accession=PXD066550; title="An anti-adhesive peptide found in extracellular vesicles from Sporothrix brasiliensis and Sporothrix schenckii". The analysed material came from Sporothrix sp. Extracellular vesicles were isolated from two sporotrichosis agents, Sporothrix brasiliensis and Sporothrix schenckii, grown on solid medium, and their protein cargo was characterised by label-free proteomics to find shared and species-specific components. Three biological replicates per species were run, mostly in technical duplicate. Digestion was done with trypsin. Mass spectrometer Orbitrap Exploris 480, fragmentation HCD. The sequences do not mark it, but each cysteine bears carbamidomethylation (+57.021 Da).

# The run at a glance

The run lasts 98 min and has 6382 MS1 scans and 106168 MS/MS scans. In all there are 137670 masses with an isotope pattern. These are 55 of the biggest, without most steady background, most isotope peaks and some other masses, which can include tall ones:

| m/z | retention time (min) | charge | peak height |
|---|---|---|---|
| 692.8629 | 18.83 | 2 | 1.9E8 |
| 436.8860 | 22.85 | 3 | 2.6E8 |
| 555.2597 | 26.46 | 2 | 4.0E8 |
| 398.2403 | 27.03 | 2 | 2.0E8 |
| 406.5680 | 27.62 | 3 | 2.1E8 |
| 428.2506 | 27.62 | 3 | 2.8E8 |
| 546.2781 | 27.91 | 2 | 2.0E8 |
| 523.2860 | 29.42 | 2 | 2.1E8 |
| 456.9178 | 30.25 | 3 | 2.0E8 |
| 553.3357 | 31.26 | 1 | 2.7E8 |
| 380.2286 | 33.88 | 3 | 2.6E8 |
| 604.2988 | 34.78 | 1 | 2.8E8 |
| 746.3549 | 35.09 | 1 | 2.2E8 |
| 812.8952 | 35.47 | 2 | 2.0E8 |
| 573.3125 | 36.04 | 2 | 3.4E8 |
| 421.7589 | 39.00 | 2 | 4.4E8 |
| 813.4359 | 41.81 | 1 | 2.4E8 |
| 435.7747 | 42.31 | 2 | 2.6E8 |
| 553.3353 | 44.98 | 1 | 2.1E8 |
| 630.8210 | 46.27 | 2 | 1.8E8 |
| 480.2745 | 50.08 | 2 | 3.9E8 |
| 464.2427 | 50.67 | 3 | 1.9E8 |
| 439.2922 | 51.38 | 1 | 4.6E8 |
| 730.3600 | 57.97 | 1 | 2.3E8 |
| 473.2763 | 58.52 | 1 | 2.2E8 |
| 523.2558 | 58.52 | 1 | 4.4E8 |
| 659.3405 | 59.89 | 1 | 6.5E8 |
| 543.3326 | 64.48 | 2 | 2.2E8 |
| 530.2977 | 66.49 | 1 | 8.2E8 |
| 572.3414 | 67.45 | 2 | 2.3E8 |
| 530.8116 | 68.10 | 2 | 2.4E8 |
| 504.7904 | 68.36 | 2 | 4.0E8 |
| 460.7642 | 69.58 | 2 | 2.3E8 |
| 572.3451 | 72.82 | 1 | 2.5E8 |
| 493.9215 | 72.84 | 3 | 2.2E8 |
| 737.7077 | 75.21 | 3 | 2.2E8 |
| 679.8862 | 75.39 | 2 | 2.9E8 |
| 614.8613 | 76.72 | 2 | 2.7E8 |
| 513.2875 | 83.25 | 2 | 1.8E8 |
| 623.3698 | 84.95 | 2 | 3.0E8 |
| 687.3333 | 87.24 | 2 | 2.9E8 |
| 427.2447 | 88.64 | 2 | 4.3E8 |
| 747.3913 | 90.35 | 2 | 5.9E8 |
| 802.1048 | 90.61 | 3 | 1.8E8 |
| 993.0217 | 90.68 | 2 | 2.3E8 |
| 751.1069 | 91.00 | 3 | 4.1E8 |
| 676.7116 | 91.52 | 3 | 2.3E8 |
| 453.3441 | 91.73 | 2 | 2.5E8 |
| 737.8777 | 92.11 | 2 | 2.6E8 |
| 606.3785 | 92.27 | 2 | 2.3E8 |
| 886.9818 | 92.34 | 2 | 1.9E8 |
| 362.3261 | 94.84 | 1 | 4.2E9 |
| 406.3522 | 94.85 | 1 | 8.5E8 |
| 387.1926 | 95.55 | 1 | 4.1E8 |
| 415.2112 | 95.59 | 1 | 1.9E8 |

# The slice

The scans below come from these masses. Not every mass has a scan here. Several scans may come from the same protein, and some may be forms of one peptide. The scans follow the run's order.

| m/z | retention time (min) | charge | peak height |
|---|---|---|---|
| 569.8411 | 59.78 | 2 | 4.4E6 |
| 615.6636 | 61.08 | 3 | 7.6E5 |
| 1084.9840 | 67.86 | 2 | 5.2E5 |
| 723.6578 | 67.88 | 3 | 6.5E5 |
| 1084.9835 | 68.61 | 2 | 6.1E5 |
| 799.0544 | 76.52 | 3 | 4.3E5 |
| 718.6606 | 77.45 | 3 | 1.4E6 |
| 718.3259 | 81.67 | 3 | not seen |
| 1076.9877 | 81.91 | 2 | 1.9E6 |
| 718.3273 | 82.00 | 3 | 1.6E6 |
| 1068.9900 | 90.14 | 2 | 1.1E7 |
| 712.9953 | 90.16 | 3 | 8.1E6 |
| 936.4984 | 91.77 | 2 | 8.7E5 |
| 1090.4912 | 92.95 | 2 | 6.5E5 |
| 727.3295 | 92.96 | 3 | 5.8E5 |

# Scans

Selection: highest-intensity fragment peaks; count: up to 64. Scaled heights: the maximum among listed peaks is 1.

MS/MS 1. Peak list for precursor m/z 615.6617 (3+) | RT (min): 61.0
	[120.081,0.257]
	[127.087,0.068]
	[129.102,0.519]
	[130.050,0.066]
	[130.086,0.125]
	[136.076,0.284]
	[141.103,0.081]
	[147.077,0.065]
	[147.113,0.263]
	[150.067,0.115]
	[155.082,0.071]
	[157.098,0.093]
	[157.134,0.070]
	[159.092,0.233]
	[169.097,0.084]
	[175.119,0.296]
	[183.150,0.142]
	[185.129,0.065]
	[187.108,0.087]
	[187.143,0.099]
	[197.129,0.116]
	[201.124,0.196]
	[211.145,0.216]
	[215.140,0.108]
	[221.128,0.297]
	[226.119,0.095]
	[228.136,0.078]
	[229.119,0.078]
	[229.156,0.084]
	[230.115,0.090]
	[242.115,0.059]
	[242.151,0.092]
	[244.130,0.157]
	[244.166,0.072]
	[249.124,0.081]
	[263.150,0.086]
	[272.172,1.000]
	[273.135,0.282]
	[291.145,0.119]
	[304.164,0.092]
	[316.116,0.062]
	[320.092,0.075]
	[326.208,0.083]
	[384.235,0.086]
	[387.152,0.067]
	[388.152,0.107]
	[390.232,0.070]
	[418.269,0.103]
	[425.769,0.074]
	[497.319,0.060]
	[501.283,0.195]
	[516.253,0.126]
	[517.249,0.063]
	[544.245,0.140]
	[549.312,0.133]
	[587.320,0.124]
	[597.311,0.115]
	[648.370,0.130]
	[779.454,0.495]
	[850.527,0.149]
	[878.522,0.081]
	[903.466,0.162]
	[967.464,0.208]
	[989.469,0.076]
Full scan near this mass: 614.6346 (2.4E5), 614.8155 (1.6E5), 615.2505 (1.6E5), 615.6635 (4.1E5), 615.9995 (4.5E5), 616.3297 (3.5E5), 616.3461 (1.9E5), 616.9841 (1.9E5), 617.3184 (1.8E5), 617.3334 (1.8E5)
Leading candidate: LNRLPAGGVGDM[+15.9949]VMATVK (very high)
From: 60S ribosomal protein L23A (RPL23A, A0ABP0CR53, Sporothrix eucalyptigena)
Explained peaks: 147.113 -> y1; 418.269 -> y4; 549.312 -> y5; 648.370 -> y6; 967.464 -> y9; 228.136 -> b2; 384.235 -> b3; 497.319 -> b4; 779.454 -> b8; 390.232 -> b8 2+; 878.522 -> b9; 129.102 -> y1-H2O; 130.086 -> y1-NH3; 229.156 -> y2-NH3; 201.124 -> y4-NH3 2+; 903.466 -> y9-CH4SO; 850.527 -> a9; 226.119 -> internal-PAG; 320.092 -> internal-GDM[+15.9949]

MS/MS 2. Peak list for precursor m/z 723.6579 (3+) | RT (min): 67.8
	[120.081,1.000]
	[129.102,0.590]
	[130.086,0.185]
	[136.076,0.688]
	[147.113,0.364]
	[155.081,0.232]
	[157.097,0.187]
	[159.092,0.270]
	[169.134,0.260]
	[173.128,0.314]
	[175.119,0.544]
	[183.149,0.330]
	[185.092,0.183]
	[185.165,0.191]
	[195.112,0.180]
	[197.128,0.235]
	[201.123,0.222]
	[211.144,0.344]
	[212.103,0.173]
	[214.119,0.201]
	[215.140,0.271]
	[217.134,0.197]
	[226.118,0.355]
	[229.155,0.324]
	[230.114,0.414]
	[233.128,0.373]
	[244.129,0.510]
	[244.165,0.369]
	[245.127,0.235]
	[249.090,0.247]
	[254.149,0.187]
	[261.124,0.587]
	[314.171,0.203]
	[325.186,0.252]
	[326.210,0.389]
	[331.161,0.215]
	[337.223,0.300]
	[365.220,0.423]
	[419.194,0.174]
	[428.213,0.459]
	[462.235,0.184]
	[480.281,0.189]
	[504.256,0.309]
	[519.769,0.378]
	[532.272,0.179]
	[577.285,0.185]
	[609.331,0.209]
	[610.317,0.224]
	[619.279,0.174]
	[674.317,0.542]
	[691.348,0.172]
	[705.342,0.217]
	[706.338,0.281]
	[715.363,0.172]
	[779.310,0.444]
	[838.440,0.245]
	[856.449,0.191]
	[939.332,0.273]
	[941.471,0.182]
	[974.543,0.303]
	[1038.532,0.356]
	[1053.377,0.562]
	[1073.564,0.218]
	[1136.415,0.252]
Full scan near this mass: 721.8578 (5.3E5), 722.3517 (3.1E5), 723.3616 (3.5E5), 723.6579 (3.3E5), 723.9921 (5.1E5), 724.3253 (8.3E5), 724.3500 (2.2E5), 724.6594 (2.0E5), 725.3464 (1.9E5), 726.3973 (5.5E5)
Leading candidate: M[+15.9949]TLGLPVGAIM[+15.9949]NCCDNSGAR (very high)
From: 60S ribosomal protein L23A (RPL23A, A0ABP0CR53, Sporothrix eucalyptigena)
Explained peaks: 175.119 -> y1; 504.256 -> y5; 619.279 -> y6; 779.310 -> y7; 939.332 -> y8; 1053.377 -> y9; 249.090 -> b2; 419.194 -> b4; 532.272 -> b5; 856.449 -> b9; 1136.415 -> y10-CH4SO; 185.092 -> b2-CH4SO; 838.440 -> b9-H2O

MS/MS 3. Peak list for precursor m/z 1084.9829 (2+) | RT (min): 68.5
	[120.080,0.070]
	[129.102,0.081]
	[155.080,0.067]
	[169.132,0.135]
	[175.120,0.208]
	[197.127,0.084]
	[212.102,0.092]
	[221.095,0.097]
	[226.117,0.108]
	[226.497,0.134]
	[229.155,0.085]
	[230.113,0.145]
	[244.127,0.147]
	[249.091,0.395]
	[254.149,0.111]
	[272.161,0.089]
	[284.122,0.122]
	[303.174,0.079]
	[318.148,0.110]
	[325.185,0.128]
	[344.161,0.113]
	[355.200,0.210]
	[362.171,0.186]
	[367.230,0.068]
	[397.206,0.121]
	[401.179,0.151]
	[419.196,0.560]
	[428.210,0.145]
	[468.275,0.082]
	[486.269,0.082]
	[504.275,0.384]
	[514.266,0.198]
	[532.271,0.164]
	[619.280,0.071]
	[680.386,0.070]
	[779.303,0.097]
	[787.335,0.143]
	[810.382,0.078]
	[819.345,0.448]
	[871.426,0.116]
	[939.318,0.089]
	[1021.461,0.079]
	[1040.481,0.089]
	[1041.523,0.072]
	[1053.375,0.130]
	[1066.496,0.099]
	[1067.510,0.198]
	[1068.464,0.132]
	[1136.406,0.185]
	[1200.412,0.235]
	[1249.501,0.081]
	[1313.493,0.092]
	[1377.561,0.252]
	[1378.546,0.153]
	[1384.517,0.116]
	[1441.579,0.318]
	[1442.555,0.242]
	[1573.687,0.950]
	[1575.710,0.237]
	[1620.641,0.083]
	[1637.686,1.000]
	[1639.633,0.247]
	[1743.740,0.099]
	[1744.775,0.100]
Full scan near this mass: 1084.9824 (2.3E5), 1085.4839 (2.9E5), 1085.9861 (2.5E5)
The same neutral mass as scan 2, in a different charge state. Shared peaks include that scan's b2, b4, b5, y1, y6, y7, y8 and y9.
Leading candidate: M[+15.9949]TLGLPVGAIM[+15.9949]NCCDNSGAR (very high)
From: 60S ribosomal protein L23A (RPL23A, A0ABP0CR53, Sporothrix eucalyptigena)
Explained peaks: 175.120 -> y1; 303.174 -> y3; 619.280 -> y6; 779.303 -> y7; 939.318 -> y8; 1053.375 -> y9; 1200.412 -> y10; 1313.493 -> y11; 1384.517 -> y12; 1441.579 -> y13; 1637.686 -> y15; 819.345 -> y15 2+; 249.091 -> b2; 362.171 -> b3; 419.196 -> b4; 532.271 -> b5; 1249.501 -> y11-CH4SO; 1377.561 -> y13-CH4SO; 1620.641 -> y15-NH3; 344.161 -> b3-H2O; 401.179 -> b4-H2O; 468.275 -> b5-CH4SO; 514.266 -> b5-H2O; 221.095 -> a2; 169.132 -> internal-PV-CO; 197.127 -> internal-PV; 254.149 -> internal-PVG; 272.161 -> internal-TLG; 325.185 -> internal-PVGA; 367.230 -> internal-GLPV

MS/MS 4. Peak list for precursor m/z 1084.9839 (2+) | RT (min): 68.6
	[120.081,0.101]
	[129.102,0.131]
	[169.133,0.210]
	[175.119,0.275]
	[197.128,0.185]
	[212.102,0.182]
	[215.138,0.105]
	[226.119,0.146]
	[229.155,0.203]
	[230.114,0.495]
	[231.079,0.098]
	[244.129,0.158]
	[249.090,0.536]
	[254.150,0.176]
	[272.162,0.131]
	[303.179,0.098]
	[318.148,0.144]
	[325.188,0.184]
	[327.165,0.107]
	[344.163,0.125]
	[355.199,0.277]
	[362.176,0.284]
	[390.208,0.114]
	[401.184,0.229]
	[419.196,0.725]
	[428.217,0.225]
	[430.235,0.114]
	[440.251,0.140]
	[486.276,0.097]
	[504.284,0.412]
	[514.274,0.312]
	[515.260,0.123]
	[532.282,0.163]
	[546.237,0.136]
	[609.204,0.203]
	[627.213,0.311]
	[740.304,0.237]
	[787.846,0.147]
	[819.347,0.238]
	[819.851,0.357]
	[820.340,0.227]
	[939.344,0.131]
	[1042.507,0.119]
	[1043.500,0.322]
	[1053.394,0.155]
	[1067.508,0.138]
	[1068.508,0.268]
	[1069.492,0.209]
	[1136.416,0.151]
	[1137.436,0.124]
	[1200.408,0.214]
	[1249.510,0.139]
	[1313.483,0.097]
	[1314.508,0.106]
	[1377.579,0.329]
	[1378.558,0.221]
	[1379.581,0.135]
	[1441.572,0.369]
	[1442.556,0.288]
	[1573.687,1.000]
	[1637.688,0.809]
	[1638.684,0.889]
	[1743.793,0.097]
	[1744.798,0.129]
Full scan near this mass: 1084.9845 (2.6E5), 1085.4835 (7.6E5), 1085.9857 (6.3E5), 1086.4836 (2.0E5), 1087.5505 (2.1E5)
The same neutral mass as scan 2, in a different charge state. Shared peaks include that scan's b2, b4, b5, y1, y8 and y9.
Leading candidate: M[+15.9949]TLGLPVGAIM[+15.9949]NCCDNSGAR (very high)
From: 60S ribosomal protein L23A (RPL23A, A0ABP0CR53, Sporothrix eucalyptigena)
Explained peaks: 175.119 -> y1; 303.179 -> y3; 390.208 -> y4; 939.344 -> y8; 1053.394 -> y9; 1200.408 -> y10; 1441.572 -> y13; 1637.688 -> y15; 819.347 -> y15 2+; 249.090 -> b2; 362.176 -> b3; 419.196 -> b4; 532.282 -> b5; 1249.510 -> y11-CH4SO; 1573.687 -> y15-CH4SO; 1743.793 -> y17-CH4SO; 231.079 -> b2-H2O; 344.163 -> b3-H2O; 355.199 -> b4-CH4SO; 401.184 -> b4-H2O; 514.274 -> b5-H2O; 504.284 -> a5; 254.150 -> internal-PVG; 272.162 -> internal-TLG; 325.188 -> internal-PVGA; 819.851 -> y15 2+ isotope; 1638.684 -> y15 isotope; 1744.798 -> y17-CH4SO isotope

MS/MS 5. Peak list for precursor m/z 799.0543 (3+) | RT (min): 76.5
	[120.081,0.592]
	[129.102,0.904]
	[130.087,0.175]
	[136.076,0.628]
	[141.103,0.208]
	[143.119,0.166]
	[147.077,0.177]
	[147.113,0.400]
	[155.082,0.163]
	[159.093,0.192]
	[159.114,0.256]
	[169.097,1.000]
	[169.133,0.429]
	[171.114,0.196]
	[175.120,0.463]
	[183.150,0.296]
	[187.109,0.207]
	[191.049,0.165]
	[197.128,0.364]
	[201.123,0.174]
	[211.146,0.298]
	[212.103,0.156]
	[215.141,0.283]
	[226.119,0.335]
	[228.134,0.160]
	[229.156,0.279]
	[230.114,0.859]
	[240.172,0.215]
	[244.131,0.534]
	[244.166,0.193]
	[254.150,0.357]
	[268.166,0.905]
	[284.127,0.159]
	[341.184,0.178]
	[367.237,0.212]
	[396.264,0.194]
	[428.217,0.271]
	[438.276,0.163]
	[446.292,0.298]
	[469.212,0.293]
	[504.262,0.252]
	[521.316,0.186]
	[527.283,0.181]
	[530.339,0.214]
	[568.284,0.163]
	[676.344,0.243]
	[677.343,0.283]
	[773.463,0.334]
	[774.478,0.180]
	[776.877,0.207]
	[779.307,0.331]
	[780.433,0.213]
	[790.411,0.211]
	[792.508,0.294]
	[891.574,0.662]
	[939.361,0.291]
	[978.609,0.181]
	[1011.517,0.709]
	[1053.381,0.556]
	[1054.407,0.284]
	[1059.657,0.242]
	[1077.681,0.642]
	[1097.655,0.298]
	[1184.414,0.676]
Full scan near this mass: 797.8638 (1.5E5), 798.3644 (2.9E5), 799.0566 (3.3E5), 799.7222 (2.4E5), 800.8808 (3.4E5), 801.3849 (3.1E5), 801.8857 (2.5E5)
Leading candidate: LKM[+15.9949]TLGLPVGAIMNCCDNSGAR with an M+1 precursor (high)
From: 60S ribosomal protein L23A (RPL23A, A0ABP0CR53, Sporothrix eucalyptigena)
Explained peaks: 175.120 -> y1; 504.262 -> y5; 779.307 -> y7; 1053.381 -> y9; 1184.414 -> y10; 773.463 -> b7; 1097.655 -> b11

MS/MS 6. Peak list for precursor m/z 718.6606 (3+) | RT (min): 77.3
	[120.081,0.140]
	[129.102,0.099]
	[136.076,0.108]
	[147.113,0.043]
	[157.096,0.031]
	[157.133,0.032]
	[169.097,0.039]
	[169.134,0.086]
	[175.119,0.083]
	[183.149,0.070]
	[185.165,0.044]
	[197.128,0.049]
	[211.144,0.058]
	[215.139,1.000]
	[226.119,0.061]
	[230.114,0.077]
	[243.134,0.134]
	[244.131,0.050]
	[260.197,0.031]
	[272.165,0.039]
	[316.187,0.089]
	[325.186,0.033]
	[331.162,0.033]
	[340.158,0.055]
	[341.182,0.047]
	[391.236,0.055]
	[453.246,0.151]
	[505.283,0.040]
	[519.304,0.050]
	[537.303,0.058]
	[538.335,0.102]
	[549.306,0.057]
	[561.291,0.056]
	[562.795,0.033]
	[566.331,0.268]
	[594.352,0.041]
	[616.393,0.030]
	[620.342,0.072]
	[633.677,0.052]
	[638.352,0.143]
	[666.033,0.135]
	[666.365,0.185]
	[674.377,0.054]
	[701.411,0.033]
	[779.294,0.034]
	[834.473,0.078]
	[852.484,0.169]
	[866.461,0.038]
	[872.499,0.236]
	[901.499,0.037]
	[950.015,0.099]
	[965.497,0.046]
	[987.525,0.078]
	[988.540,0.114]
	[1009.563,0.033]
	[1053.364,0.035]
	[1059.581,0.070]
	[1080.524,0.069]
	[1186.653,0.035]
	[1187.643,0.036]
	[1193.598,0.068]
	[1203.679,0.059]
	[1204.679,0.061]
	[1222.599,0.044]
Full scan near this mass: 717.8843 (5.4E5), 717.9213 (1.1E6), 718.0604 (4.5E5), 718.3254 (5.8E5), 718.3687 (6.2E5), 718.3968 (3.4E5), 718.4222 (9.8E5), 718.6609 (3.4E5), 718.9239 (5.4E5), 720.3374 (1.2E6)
Leading candidate: no confident match

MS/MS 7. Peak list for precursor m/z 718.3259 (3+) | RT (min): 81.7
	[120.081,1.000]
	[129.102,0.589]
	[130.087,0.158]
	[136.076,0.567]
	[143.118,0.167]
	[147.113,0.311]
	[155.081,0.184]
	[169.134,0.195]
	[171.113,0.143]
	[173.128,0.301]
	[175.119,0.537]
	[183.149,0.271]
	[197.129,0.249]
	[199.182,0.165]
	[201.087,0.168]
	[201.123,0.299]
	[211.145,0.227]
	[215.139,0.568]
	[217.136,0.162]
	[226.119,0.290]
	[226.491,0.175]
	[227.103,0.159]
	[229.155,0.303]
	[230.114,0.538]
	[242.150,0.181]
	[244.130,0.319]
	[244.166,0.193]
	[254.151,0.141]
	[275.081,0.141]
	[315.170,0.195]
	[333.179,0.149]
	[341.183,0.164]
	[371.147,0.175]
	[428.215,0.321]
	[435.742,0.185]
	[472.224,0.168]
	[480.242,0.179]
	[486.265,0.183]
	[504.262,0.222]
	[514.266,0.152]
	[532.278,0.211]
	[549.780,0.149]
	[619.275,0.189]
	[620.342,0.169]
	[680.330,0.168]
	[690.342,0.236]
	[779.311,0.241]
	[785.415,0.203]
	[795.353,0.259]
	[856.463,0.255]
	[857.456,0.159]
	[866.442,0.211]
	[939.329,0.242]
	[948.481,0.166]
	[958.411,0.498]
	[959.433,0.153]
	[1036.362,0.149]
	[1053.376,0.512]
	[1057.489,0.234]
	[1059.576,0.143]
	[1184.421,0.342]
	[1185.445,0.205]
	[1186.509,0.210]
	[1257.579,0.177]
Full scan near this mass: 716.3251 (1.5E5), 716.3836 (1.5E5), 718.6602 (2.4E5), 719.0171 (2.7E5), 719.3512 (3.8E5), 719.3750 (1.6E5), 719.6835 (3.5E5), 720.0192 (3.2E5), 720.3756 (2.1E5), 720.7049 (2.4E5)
Compared with scan 3, the neutral mass is about 16.00 Da lighter. Recurring here: that scan's b5, y1, y6, y7, y8 and y9. Shifted by that mass: scan 3's y10 to 1184.421.
Leading candidate: M[+15.9949]TLGLPVGAIMNCCDNSGAR (very high)
From: 60S ribosomal protein L23A (RPL23A, A0ABP0CR53, Sporothrix eucalyptigena)
Explained peaks: 175.119 -> y1; 504.262 -> y5; 619.275 -> y6; 779.311 -> y7; 939.329 -> y8; 1053.376 -> y9; 1184.421 -> y10; 532.278 -> b5; 785.415 -> b8; 856.463 -> b9; 1036.362 -> y9-NH3; 514.266 -> b5-H2O

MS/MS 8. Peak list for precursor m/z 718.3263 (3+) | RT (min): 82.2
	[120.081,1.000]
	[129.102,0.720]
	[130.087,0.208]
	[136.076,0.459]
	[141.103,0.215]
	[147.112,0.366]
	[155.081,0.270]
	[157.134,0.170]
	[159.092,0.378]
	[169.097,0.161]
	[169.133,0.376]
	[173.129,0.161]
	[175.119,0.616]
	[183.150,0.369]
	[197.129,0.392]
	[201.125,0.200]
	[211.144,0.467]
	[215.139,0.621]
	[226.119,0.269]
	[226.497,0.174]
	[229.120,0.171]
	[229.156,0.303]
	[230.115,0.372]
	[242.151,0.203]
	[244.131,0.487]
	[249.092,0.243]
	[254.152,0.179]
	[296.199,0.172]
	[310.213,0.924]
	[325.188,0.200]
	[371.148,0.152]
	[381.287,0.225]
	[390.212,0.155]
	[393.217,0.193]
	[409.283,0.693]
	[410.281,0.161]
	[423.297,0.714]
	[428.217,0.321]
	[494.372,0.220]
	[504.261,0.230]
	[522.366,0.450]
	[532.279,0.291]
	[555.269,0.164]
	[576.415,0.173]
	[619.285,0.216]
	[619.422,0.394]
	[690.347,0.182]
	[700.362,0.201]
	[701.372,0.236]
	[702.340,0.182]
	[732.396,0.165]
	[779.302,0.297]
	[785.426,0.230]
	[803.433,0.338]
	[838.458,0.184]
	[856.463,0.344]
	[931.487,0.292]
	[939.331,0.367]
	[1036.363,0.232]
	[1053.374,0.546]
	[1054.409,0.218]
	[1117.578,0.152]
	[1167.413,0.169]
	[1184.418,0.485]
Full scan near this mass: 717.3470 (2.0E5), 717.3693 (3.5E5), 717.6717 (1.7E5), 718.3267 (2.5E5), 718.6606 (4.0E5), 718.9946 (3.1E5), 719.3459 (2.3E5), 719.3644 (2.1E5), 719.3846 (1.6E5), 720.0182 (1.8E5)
The same precursor as scan 7. Recurring here: that scan's b9, y1, y5, y6, y7, y8, y9 and y10.
Leading candidate: M[+15.9949]TLGLPVGAIMNCCDNSGAR (very high)
From: 60S ribosomal protein L23A (RPL23A, A0ABP0CR53, Sporothrix eucalyptigena)
Explained peaks: 175.119 -> y1; 390.212 -> y4; 504.261 -> y5; 619.285 -> y6; 779.302 -> y7; 939.331 -> y8; 1053.374 -> y9; 1184.418 -> y10; 249.092 -> b2; 532.279 -> b5; 785.426 -> b8; 856.463 -> b9; 1036.363 -> y9-NH3; 1167.413 -> y10-NH3; 838.458 -> b9-H2O; 242.151 -> internal-GAI; 254.152 -> internal-PVG; 310.213 -> internal-LPV; 325.188 -> internal-PVGA

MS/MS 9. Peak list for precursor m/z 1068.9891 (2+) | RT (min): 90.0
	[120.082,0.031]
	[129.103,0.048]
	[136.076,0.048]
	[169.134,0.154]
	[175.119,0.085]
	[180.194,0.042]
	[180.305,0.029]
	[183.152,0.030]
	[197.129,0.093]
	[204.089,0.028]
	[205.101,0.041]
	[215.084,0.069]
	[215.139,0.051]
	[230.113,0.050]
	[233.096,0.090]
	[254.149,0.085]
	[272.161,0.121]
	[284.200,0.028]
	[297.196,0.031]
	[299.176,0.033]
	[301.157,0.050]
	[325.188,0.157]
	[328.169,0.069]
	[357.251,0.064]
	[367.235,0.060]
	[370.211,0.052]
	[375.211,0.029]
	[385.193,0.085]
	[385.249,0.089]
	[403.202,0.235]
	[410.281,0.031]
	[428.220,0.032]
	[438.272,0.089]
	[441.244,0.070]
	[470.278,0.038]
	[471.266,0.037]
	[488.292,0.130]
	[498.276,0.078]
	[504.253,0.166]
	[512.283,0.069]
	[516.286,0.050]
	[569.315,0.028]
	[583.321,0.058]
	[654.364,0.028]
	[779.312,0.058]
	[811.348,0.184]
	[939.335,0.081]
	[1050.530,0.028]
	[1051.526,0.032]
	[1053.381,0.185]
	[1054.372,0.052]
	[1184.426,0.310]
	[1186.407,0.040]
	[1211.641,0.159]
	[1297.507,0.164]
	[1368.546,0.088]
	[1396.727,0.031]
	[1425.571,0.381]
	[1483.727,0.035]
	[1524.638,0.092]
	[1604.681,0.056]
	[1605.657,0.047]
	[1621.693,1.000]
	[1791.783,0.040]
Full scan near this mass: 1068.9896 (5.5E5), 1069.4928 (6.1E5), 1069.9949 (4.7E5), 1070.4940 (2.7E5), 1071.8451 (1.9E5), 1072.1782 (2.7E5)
Against scan 7, this peptide measures about 15.99 Da lighter. Recurring here: that scan's y1, y5, y7, y8, y9 and y10. Shifted by that mass: that scan's b5 to 516.286.
Leading candidate: MTLGLPVGAIMNCCDNSGAR (very high)
From: 60S ribosomal protein L23A (RPL23A, A0ABP0CR53, Sporothrix eucalyptigena)
Explained peaks: 175.119 -> y1; 504.253 -> y5; 779.312 -> y7; 939.335 -> y8; 1053.381 -> y9; 1184.426 -> y10; 1297.507 -> y11; 1368.546 -> y12; 1425.571 -> y13; 1524.638 -> y14; 1621.693 -> y15; 811.348 -> y15 2+; 1791.783 -> y17; 233.096 -> b2; 403.202 -> b4; 516.286 -> b5; 215.084 -> b2-H2O; 328.169 -> b3-H2O; 385.193 -> b4-H2O; 498.276 -> b5-H2O; 205.101 -> a2; 488.292 -> a5; 169.134 -> internal-PV-CO; 197.129 -> internal-PV; 215.139 -> internal-TL; 254.149 -> internal-PVG; 272.161 -> internal-TLG; 325.188 -> internal-PVGA; 367.235 -> internal-GLPV; 438.272 -> internal-PVGAI; 569.315 -> internal-PVGAIM

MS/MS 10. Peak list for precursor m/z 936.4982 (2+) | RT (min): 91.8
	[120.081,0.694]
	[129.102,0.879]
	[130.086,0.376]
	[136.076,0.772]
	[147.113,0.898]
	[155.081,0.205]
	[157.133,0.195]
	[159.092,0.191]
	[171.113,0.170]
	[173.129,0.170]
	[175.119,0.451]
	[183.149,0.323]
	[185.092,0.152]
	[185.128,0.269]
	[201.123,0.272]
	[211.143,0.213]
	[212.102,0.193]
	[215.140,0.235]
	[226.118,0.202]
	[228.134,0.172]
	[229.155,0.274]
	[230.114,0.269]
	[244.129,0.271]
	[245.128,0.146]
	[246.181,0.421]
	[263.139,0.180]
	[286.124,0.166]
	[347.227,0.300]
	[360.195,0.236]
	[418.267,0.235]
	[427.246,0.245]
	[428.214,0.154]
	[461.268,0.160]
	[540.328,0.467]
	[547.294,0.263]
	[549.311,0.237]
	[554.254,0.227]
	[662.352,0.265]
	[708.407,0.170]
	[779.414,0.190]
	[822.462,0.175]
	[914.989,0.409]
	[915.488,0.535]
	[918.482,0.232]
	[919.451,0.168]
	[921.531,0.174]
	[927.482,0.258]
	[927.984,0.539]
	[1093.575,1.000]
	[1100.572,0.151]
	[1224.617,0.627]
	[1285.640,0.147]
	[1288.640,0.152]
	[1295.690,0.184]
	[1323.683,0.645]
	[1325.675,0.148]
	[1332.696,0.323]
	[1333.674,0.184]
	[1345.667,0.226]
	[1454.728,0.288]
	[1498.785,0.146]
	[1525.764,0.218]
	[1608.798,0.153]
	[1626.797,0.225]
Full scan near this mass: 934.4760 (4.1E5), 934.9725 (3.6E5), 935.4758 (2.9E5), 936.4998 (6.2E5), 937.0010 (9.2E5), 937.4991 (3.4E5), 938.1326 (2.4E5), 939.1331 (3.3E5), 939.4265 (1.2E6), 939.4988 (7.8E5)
Leading candidate: [+43.0058]-LNRLPAGGVGDMVMATVK (very low)
From: 60S ribosomal protein L23A (RPL23A, A0ABP0CR53, Sporothrix eucalyptigena), if the peptide is right
Explained peaks: 147.113 -> y1; 246.181 -> y2; 347.227 -> y3; 418.267 -> y4; 549.311 -> y5; 779.414 -> y7; 427.246 -> b3; 540.328 -> b4; 708.407 -> b6; 822.462 -> b8; 921.531 -> b9; 461.268 -> b9 2+; 1093.575 -> b11; 547.294 -> b11 2+; 1224.617 -> b12; 1323.683 -> b13; 662.352 -> b13 2+; 1454.728 -> b14; 1525.764 -> b15; 1626.797 -> b16; 130.086 -> y1-NH3; 229.155 -> y2-NH3; 1608.798 -> b16-H2O; 129.102 -> a1; 1295.690 -> a13; 927.482 -> parent-H2O 2+; 927.984 -> parent-NH3 2+; 173.129 -> internal-TV-CO; 183.149 -> internal-LP-CO; 201.123 -> internal-TV; 211.143 -> internal-LP; 226.118 -> internal-PAG

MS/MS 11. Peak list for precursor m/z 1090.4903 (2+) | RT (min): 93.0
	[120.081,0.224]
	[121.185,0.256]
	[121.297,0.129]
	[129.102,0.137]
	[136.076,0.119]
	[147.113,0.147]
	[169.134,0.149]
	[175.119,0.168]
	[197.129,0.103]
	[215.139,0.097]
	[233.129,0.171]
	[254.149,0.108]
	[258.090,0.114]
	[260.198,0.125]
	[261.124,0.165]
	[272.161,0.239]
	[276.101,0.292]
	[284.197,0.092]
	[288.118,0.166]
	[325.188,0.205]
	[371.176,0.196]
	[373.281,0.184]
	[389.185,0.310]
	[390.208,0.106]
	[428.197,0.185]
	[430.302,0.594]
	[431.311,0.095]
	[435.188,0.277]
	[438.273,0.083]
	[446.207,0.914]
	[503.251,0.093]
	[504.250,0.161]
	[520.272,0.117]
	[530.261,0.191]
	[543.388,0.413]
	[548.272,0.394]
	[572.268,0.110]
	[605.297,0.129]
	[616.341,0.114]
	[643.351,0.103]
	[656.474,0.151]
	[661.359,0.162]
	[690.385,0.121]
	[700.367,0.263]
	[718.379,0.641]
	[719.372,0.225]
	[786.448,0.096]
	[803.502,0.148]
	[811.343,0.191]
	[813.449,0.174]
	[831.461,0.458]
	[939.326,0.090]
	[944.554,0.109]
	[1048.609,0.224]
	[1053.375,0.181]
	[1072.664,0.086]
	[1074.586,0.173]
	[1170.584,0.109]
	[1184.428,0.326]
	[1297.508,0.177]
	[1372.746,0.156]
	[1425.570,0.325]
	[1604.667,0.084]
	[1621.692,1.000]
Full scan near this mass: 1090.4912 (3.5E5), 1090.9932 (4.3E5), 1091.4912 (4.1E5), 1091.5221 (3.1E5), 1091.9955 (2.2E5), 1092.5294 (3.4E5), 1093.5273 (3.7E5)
Relative to scan 9, the neutral mass is about 43.00 Da heavier. The peaks in common include scan 9's y1, y5, y9, y10, y11, y13, y15 and y15 2+. Shifted by that mass: that scan's b2 to 276.101, b4 to 446.207.
Leading candidate: [+43.0058]-MTLGLPVGAIMNCCDNSGAR (high)
From: 60S ribosomal protein L23A (RPL23A, A0ABP0CR53, Sporothrix eucalyptigena)
Explained peaks: 175.119 -> y1; 390.208 -> y4; 504.250 -> y5; 1053.375 -> y9; 1184.428 -> y10; 1297.508 -> y11; 1425.570 -> y13; 1621.692 -> y15; 811.343 -> y15 2+; 276.101 -> b2; 389.185 -> b3; 446.207 -> b4; 1604.667 -> y15-NH3; 258.090 -> b2-H2O; 371.176 -> b3-H2O; 428.197 -> b4-H2O; 254.149 -> internal-PVG; 272.161 -> internal-TLG; 284.197 -> internal-LGL; 325.188 -> internal-PVGA; 438.273 -> internal-PVGAI

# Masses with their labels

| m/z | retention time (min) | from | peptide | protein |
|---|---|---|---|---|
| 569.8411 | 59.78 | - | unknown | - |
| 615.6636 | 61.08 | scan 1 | LNRLPAGGVGDM[+15.9949]VMATVK | RPL23A |
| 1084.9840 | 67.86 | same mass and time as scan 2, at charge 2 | M[+15.9949]TLGLPVGAIM[+15.9949]NCCDNSGAR | RPL23A |
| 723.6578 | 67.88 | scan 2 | M[+15.9949]TLGLPVGAIM[+15.9949]NCCDNSGAR | RPL23A |
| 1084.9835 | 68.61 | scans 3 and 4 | M[+15.9949]TLGLPVGAIM[+15.9949]NCCDNSGAR | RPL23A |
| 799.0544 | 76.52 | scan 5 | LKM[+15.9949]TLGLPVGAIMNCCDNSGAR with an M+1 precursor | RPL23A |
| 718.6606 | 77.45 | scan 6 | unknown | - |
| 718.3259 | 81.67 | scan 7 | M[+15.9949]TLGLPVGAIMNCCDNSGAR | RPL23A |
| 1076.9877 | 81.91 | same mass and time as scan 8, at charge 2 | M[+15.9949]TLGLPVGAIMNCCDNSGAR | RPL23A |
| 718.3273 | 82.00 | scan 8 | M[+15.9949]TLGLPVGAIMNCCDNSGAR | RPL23A |
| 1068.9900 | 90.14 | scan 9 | MTLGLPVGAIMNCCDNSGAR | RPL23A |
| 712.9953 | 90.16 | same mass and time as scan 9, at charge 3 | MTLGLPVGAIMNCCDNSGAR | RPL23A |
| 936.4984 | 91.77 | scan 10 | [+43.0058]-LNRLPAGGVGDMVMATVK (only a guess) | RPL23A, if the peptide is right |
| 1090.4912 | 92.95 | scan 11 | [+43.0058]-MTLGLPVGAIMNCCDNSGAR | RPL23A |
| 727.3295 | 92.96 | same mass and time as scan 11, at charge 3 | [+43.0058]-MTLGLPVGAIMNCCDNSGAR | RPL23A |

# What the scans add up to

- Scans 1, 2, 3, 4, 5, 7, 8, 9 and 11: 3 peptides of 60S ribosomal protein L23A (RPL23A, A0ABP0CR53, Sporothrix eucalyptigena). These scans cover residues 13-34 and 48-65 of its 139 residues. Scan 10 may belong here too.